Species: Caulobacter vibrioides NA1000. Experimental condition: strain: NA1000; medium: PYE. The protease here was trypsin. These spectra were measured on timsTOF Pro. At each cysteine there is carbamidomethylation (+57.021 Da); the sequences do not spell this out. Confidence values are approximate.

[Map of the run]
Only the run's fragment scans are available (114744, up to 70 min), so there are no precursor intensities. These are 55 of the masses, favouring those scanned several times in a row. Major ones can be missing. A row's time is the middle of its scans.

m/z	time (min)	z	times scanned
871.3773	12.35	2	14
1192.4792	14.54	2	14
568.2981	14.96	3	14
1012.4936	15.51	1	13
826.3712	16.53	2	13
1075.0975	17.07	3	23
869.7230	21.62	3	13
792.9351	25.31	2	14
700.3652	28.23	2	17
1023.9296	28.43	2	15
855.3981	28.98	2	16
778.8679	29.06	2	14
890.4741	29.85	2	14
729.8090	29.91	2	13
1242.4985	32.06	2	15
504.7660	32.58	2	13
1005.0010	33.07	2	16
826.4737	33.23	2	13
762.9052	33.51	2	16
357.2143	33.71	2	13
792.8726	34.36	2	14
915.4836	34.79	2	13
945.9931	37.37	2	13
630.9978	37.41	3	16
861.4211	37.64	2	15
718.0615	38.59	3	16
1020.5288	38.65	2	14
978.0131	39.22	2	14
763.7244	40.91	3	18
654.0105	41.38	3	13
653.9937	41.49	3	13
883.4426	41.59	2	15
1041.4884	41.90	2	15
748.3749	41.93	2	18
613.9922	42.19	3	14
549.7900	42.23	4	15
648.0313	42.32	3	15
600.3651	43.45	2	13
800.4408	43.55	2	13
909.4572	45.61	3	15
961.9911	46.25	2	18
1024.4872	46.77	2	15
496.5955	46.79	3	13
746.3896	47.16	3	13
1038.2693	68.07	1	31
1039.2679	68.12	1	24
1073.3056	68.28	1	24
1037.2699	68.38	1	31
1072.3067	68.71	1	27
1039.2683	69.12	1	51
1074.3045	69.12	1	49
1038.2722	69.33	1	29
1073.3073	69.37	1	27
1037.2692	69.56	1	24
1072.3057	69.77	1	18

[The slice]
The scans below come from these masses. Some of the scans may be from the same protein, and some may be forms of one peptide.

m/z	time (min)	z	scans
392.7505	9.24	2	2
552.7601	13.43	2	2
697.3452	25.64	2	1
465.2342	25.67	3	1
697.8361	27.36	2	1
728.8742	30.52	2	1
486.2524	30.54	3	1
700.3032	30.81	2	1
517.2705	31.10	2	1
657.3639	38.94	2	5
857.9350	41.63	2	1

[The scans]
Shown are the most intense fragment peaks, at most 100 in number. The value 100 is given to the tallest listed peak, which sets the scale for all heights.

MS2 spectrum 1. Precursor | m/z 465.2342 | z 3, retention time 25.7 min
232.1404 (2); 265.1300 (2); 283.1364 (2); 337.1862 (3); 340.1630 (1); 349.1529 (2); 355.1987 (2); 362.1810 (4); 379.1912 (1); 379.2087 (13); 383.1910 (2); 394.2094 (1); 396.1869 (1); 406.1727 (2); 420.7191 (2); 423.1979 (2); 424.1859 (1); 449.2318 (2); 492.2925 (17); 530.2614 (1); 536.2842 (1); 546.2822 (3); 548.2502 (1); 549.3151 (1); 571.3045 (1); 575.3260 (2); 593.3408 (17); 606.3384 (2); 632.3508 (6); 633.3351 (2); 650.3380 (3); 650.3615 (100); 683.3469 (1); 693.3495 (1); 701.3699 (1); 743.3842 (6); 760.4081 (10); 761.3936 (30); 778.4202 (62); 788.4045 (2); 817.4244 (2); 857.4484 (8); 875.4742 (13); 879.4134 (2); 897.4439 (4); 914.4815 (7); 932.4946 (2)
Ranking:
#1 VLSTNGEFHSFR | 90%
Source protein: Cysteine desulfhydrase/selenocysteine lyase (CCNA_02979, A0A0H3CDL2)
Fragment matches: y4 = 546.28; y5 = 693.35; y7 = 879.41; y4-NH3++ = 265.13; b7-H2O = 683.35

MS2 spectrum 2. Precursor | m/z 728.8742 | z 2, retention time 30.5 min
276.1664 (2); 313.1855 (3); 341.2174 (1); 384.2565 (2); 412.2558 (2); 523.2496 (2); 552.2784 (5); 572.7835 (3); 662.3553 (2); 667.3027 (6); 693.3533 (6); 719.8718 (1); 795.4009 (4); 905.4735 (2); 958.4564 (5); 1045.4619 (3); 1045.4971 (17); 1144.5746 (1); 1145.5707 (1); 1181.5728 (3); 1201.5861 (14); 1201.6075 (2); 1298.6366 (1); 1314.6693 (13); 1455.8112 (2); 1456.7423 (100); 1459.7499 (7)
Ranking:
#1 AALGVSYKDFETR | 99%
Source protein: HD family metal-dependent phosphohydrolase (CCNA_03892, A0A0H3ICY6)
Fragment matches: y2 = 276.17; y4 = 552.28; y5 = 667.30; y6 = 795.40; y7 = 958.46; y8 = 1045.50; y8++ = 523.25; y9 = 1144.57; y9++ = 572.78; y10 = 1201.59; y11 = 1314.67; y12++ = 693.35; b4 = 313.19; b5 = 412.26; b7 = 662.36; b9 = 905.47; b11 = 1181.57; p-H2O++ = 719.87; p = 1456.74; int. ALGV = 341.22; y9 isotope = 1145.57

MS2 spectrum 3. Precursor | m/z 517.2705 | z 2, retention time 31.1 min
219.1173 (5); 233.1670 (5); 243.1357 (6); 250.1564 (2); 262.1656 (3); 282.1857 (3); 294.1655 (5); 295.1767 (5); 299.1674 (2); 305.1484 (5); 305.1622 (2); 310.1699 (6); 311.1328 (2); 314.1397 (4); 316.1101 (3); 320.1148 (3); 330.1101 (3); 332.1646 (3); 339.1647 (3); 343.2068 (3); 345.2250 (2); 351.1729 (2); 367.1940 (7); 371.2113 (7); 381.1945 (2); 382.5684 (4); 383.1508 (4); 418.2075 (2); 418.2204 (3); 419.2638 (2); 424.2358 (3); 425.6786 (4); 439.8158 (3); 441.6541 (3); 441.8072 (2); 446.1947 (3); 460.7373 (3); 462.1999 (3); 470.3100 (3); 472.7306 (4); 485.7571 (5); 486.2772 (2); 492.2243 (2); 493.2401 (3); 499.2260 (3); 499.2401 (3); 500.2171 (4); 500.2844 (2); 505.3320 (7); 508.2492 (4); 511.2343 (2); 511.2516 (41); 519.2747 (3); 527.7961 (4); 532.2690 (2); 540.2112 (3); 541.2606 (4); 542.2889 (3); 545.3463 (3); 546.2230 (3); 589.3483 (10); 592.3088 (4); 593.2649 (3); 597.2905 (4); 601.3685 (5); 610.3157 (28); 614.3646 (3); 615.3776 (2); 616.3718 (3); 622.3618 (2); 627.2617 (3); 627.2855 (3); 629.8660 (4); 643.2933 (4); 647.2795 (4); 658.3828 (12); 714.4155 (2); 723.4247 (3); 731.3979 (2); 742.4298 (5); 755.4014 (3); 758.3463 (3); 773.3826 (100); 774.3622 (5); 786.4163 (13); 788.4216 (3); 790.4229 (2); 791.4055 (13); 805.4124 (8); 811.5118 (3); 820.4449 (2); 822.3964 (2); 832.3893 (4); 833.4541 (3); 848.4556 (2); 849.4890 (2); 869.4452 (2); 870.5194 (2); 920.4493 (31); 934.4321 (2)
Ranking:
#1 LFYVSGGYK | 99%
Source protein: Cysteine desulfhydrase/selenocysteine lyase (CCNA_02979, A0A0H3CDL2)
Fragment matches: y3 = 367.19; y5 = 511.25; y7 = 773.38; y8 = 920.45; y8++ = 460.74; b5 = 610.32; y5-H2O = 493.24; b5-H2O = 592.31; a2 = 233.17

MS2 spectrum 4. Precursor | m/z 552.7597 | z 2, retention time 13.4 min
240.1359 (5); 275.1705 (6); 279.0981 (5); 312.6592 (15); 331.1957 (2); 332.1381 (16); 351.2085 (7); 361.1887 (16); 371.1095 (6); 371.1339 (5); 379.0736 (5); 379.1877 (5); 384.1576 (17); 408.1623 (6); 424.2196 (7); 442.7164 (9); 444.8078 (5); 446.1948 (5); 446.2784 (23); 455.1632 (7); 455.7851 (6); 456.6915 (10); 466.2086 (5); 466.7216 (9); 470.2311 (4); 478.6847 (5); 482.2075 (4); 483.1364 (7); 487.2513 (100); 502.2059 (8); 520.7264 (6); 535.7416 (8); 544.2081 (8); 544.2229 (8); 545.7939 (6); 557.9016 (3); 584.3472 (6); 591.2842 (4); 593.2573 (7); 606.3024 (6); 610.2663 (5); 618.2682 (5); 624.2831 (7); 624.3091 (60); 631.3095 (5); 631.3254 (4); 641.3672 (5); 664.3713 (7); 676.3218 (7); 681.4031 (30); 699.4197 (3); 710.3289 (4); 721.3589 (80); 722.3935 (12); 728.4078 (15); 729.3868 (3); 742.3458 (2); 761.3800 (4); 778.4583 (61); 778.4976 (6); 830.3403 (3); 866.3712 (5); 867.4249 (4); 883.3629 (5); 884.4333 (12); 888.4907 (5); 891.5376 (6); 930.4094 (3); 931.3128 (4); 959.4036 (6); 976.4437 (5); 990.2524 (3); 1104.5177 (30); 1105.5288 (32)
Ranking:
#1 GYYPHPDGAK | 99%
Source protein: Ribosomal-protein-S18-alanine acetyltransferase (CCNA_00056, A0A0H3C3N4)
Fragment matches: y3 = 275.17; y5 = 487.25; y6 = 624.31; y6++ = 312.66; y7 = 721.36; y7++ = 361.19; y8 = 884.43; y8++ = 442.72; b3 = 384.16; b5 = 618.27; b7 = 830.34; y5-NH3 = 470.23; y6-H2O = 606.30; p = 1104.52; p isotope = 1105.53

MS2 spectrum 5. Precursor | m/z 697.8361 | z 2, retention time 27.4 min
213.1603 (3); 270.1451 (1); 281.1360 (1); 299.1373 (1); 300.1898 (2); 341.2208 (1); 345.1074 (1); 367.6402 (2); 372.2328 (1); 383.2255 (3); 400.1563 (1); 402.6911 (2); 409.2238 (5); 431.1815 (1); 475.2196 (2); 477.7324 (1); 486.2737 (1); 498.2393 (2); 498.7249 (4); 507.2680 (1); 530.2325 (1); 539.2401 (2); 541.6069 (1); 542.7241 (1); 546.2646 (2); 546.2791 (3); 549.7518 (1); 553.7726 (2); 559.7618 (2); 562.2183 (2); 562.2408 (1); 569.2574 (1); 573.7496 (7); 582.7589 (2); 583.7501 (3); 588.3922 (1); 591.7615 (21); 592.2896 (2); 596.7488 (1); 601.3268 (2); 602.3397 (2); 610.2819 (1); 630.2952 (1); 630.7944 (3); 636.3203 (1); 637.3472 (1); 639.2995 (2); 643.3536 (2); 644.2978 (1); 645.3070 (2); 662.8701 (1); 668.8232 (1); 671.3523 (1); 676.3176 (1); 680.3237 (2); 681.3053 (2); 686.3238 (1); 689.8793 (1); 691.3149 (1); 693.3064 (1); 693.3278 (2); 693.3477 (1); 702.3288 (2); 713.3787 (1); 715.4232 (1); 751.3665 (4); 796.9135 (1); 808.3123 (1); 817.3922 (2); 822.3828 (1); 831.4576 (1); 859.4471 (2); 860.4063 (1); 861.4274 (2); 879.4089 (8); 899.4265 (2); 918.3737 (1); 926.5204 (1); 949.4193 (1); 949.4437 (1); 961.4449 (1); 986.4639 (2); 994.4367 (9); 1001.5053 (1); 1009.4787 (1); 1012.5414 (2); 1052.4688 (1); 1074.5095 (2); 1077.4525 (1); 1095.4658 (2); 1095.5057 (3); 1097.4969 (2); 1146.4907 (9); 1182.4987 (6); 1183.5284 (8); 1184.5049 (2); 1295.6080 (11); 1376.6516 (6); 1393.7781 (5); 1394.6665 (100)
Compared with scan 1, the neutral mass is about 0.98 Da heavier. Recurring here: that scan's y4, y5 and y7.
Ranking:
#1 VLSTN[Deamidated]GEFHSFR | 99%
Source protein: Cysteine desulfhydrase/selenocysteine lyase (CCNA_02979, A0A0H3CDL2)
Fragment matches: y3 = 409.22; y4 = 546.28; y5 = 693.35; y6 = 822.38; y7 = 879.41; y8 = 994.44; y9 = 1095.47; y10 = 1182.50; y10++ = 591.76; y11 = 1295.61; b2 = 213.16; b3 = 300.19; b7 = 702.33; b9 = 986.46; y5-NH3 = 676.32; y6-H2O++ = 402.69; y9-H2O++ = 539.24; y10-H2O++ = 582.76; y11-H2O++ = 639.30; b4-H2O = 383.23; p = 1394.67

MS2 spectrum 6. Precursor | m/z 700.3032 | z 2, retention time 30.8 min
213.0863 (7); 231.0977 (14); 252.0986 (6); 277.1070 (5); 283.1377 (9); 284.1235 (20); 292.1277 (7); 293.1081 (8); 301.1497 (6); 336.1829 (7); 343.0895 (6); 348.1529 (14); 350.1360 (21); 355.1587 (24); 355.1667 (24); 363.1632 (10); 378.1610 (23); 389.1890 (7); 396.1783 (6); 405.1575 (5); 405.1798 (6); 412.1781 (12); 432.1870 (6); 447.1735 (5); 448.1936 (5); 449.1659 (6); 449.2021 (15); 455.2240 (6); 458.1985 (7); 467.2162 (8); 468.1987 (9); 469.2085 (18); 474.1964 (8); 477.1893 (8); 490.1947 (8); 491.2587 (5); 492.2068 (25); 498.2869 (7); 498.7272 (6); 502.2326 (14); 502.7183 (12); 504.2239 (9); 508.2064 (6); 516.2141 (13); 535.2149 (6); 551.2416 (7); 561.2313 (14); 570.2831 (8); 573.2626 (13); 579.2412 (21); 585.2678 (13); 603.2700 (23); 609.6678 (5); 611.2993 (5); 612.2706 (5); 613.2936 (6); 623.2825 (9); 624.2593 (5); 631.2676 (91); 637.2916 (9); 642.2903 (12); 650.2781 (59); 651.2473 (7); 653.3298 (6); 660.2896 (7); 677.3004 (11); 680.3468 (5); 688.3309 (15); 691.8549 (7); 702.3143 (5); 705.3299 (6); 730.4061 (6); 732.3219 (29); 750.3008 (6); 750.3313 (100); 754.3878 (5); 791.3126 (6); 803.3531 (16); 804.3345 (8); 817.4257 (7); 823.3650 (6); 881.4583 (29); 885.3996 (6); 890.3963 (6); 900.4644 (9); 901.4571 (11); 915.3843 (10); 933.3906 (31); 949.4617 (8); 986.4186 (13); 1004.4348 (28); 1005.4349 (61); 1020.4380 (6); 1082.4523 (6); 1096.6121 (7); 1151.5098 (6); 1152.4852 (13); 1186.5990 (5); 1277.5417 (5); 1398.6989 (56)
Ranking:
#1 AAGYESAPGEAFET | 99%
Source protein: HD family metal-dependent phosphohydrolase (CCNA_03892, A0A0H3ICY6)
Fragment matches: y3 = 396.18; y4 = 467.22; y7 = 750.33; b4 = 363.16; b5 = 492.21; b6 = 579.24; b7 = 650.28; b10 = 933.39; b11 = 1004.43; b12 = 1151.51; y2-H2O = 231.10; y3-H2O = 378.16; y4-H2O = 449.20; y7-H2O = 732.32; y8-H2O = 803.35; y9-H2O = 890.40; b5-H2O = 474.20; b6-H2O = 561.23; b10-H2O = 915.38; b11-H2O = 986.42; int. PGE = 284.12; int. AGY = 292.13; int. EAF = 348.15; int. GYE = 350.14; int. APGE = 355.16; int. GEAF = 405.18; int. PGEAF = 502.23

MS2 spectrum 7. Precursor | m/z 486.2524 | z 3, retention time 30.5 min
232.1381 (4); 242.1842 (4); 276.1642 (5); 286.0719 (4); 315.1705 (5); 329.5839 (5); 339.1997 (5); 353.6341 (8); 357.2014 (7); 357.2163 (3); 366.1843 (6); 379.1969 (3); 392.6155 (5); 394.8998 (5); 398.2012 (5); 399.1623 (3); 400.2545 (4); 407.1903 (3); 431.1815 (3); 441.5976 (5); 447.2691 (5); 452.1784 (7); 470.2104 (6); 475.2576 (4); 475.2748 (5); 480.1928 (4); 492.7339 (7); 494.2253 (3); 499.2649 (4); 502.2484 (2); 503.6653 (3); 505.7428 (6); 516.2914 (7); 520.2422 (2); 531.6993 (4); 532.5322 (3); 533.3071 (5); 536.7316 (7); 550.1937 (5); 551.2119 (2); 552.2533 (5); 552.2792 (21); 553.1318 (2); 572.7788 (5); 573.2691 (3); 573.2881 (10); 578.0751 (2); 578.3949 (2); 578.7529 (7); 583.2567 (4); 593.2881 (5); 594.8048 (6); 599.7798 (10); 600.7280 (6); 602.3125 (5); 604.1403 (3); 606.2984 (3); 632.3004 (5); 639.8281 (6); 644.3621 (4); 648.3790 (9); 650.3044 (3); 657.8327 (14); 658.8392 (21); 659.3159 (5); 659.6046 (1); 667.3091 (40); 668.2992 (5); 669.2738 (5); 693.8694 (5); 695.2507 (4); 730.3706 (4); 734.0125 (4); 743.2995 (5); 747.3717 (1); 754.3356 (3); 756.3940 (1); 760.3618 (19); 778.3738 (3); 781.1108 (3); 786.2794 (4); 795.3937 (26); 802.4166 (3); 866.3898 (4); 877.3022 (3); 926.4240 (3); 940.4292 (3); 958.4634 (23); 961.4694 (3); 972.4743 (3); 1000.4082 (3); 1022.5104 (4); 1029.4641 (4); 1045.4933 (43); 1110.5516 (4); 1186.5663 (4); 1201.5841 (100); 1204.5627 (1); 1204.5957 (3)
Same neutral mass as scan 2, at another charge and at about the same time. Shared peaks include that scan's y2, y4, y5, y6, y7, y8, y9++ and y10.
Ranking:
#1 AALGVSYKDFETR | 99%
Source protein: HD family metal-dependent phosphohydrolase (CCNA_03892, A0A0H3ICY6)
Fragment matches: y2 = 276.16; y4 = 552.28; y5 = 667.31; y6 = 795.39; y6++ = 398.20; y7 = 958.46; y8 = 1045.49; y9++ = 572.78; y10 = 1201.58; y11++ = 657.83; y6-NH3 = 778.37; int. SYK = 379.20; int. YKD = 407.19; int. SYKD = 494.23; int. KDFE = 520.24

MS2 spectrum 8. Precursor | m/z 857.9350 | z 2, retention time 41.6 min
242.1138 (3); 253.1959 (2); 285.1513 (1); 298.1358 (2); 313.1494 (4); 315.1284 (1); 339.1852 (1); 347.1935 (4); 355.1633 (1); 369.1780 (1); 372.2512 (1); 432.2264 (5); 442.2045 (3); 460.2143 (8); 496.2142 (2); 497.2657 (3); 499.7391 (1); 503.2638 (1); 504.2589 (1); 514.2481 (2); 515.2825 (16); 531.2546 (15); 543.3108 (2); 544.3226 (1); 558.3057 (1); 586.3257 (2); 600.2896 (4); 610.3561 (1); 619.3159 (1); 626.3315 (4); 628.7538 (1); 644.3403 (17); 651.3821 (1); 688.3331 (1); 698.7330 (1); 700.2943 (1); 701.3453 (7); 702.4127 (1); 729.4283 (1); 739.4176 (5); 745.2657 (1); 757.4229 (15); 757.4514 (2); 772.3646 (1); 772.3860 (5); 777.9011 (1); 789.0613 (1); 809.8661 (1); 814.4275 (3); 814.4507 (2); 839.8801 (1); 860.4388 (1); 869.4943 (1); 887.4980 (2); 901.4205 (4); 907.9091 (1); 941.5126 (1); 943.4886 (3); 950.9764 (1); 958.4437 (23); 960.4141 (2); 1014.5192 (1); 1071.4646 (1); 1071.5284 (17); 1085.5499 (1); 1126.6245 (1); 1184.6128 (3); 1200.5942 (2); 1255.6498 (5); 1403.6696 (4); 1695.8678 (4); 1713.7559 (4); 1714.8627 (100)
Ranking:
#1 SPGAFAILGEAGEPAEAK | 99%
Source protein: Ribosomal-protein-S18-alanine acetyltransferase (CCNA_00056, A0A0H3C3N4)
Fragment matches: y3 = 347.19; y5 = 515.28; y7 = 701.35; y8 = 772.39; y9 = 901.42; y10 = 958.44; y12 = 1184.61; y13 = 1255.65; y17++ = 814.43; b3 = 242.11; b4 = 313.15; b5 = 460.21; b6 = 531.25; b7 = 644.34; b8 = 757.42; b9 = 814.45; b10 = 943.49; b11 = 1014.52; b12 = 1071.53; b13 = 1200.59; y5-H2O = 497.27; y13-H2O++ = 619.32; b5-H2O = 442.20; b7-H2O = 626.33; b8-H2O = 739.42; a5 = 432.23; a6 = 503.26; a8 = 729.43; p = 1714.86; int. GEAG = 315.13; int. AGEP = 355.16; int. PAEA = 369.18

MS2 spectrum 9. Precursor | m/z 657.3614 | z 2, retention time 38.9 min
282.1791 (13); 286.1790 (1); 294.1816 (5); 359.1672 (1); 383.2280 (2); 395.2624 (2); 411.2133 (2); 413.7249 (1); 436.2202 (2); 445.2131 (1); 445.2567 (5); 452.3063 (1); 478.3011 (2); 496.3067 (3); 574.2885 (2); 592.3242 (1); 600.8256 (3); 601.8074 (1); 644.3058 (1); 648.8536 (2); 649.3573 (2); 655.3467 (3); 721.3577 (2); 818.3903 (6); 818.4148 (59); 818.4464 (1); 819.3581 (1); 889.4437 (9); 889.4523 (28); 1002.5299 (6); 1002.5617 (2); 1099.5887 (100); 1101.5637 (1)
Ranking:
#1 ITPLAPFEAQAR | 99%
Source protein: HD family metal-dependent phosphohydrolase (CCNA_03892, A0A0H3ICY6)
Fragment matches: y4 = 445.26; y5 = 574.29; y6 = 721.36; y7 = 818.41; y8 = 889.45; y9 = 1002.53; y10 = 1099.59; y11++ = 600.83; b5 = 496.31; y8-H2O++ = 436.22; b3-H2O = 294.18; b5-H2O = 478.30; p-NH3++ = 648.85; int. PLA = 282.18; int. TPLA = 383.23; int. PFEAQA = 644.31; int. PLAPFE = 655.35; p-NH3++ isotope = 649.36

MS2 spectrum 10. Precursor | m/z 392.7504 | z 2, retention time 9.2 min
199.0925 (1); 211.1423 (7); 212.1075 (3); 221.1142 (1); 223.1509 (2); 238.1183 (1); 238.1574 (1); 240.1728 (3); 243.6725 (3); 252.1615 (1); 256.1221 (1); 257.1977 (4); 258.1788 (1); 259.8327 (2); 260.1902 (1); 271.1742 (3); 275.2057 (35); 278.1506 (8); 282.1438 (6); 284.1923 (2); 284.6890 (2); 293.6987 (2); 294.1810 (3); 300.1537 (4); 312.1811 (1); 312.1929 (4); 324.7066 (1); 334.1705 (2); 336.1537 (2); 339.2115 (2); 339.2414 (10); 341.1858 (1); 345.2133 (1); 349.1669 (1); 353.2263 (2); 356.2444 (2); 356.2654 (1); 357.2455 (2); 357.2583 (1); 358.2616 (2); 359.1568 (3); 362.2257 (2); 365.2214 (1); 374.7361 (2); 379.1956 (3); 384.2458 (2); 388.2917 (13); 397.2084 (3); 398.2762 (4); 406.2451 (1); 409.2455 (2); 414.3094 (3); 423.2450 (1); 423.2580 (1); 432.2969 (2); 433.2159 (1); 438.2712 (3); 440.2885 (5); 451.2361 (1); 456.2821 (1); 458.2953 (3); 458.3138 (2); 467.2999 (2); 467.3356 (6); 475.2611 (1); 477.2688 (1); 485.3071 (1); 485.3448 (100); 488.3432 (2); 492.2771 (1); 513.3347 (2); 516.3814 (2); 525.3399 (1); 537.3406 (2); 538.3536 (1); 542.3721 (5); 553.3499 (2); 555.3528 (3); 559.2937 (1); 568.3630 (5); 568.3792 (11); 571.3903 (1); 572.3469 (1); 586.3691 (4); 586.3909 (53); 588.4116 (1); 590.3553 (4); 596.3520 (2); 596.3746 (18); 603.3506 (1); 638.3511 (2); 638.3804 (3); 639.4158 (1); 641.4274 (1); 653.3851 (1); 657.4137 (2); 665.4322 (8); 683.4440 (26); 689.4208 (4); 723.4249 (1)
Ranking:
#1 TPTPIKK | 99%
Source protein: HD family metal-dependent phosphohydrolase (CCNA_03892, A0A0H3ICY6)
Fragment matches: y2 = 275.21; y3 = 388.29; y4 = 485.34; y5 = 586.39; y5++ = 293.70; y6 = 683.44; b3 = 300.15; b4 = 397.21; b6 = 638.38; y2-H2O = 257.20; y2-NH3 = 258.18; y4-H2O = 467.34; y5-H2O = 568.38; y5-H2O++ = 284.69; y6-H2O = 665.43; b3-H2O = 282.14; b4-H2O = 379.20; b5-H2O = 492.28; int. PI = 211.14; int. TPI-H2O = 294.18; int. TPI = 312.19; int. PTPI = 409.25; int. TPIK = 440.29; int. PTPIK = 537.34

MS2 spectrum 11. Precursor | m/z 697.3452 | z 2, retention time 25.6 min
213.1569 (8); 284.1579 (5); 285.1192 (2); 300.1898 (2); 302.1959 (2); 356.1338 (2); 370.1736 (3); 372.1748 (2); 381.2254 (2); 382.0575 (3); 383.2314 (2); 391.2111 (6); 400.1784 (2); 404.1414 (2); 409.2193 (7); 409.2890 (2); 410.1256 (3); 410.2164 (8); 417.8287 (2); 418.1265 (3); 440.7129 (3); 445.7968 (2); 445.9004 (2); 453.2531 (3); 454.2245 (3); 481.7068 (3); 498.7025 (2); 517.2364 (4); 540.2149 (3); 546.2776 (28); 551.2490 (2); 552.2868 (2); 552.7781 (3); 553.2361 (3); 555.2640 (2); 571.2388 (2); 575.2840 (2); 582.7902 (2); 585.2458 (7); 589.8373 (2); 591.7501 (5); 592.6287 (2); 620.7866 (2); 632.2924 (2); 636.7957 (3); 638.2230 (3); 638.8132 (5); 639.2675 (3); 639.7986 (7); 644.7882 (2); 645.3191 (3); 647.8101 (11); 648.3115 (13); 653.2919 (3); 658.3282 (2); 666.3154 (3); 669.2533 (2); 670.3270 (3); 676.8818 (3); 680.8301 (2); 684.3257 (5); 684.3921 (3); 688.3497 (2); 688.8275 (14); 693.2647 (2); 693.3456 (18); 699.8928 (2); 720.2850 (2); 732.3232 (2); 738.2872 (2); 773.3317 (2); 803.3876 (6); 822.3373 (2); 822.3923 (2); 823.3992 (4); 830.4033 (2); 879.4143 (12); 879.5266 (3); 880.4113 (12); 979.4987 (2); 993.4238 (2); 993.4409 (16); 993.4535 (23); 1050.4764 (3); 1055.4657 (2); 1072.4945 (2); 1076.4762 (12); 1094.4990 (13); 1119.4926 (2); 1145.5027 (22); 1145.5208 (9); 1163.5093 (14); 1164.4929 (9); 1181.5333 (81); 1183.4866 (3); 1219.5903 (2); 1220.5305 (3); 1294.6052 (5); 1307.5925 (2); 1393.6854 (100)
Same neutral mass as scan 1, at another charge and at about the same time. Shared peaks include scan 1's y4, y5 and y7.
Ranking:
#1 VLSTNGEFHSFR | 99%
Source protein: Cysteine desulfhydrase/selenocysteine lyase (CCNA_02979, A0A0H3CDL2)
Fragment matches: y3 = 409.22; y4 = 546.28; y5 = 693.35; y6 = 822.39; y7 = 879.41; y8 = 993.45; y9 = 1094.50; y10 = 1181.53; y11 = 1294.61; y11++ = 647.81; b2 = 213.16; b3 = 300.19; b10 = 1072.49; b11 = 1219.59; y3-H2O = 391.21; y9-H2O = 1076.48; y10-H2O = 1163.51; y10-NH3 = 1164.49; y11-H2O++ = 638.81; b4-H2O = 383.23; b7-NH3 = 684.33; b8-H2O = 830.40; b10-NH3 = 1055.47; p-H2O++ = 688.35; p-NH3++ = 688.83; p = 1393.69; y11++ isotope = 648.31; y7 isotope = 880.41

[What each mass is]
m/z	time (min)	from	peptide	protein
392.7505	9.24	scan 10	TPTPIKK	HD family metal-dependent phosphohydrolase (A0A0H3ICY6)
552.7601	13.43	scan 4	GYYPHPDGAK	Ribosomal-protein-S18-alanine acetyltransferase (A0A0H3C3N4)
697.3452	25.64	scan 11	VLSTNGEFHSFR	Cysteine desulfhydrase/selenocysteine lyase (A0A0H3CDL2)
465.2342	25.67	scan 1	VLSTNGEFHSFR	Cysteine desulfhydrase/selenocysteine lyase (A0A0H3CDL2)
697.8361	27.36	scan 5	VLSTN[Deamidated]GEFHSFR	Cysteine desulfhydrase/selenocysteine lyase (A0A0H3CDL2)
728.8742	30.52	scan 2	AALGVSYKDFETR	HD family metal-dependent phosphohydrolase (A0A0H3ICY6)
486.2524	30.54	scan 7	AALGVSYKDFETR	HD family metal-dependent phosphohydrolase (A0A0H3ICY6)
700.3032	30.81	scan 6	AAGYESAPGEAFET	HD family metal-dependent phosphohydrolase (A0A0H3ICY6)
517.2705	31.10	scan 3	LFYVSGGYK	Cysteine desulfhydrase/selenocysteine lyase (A0A0H3CDL2)
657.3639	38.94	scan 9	ITPLAPFEAQAR	HD family metal-dependent phosphohydrolase (A0A0H3ICY6)
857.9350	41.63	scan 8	SPGAFAILGEAGEPAEAK	Ribosomal-protein-S18-alanine acetyltransferase (A0A0H3C3N4)

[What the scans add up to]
- Scans 1, 3, 5 and 11: 2 peptides of Cysteine desulfhydrase/selenocysteine lyase (CCNA_02979, A0A0H3CDL2). These scans cover residues 112-123 and 215-223 of its 394 residues.
- Scans 2, 6, 7, 9 and 10: 4 peptides of HD family metal-dependent phosphohydrolase (CCNA_03892, A0A0H3ICY6). These scans cover residues 105-117, 132-138, 178-189 and 200-213 of its 214 residues.
- Scans 4 and 8: 2 peptides of Ribosomal-protein-S18-alanine acetyltransferase (CCNA_00056, A0A0H3C3N4). These scans cover residues 37-54 and 130-139 of its 150 residues.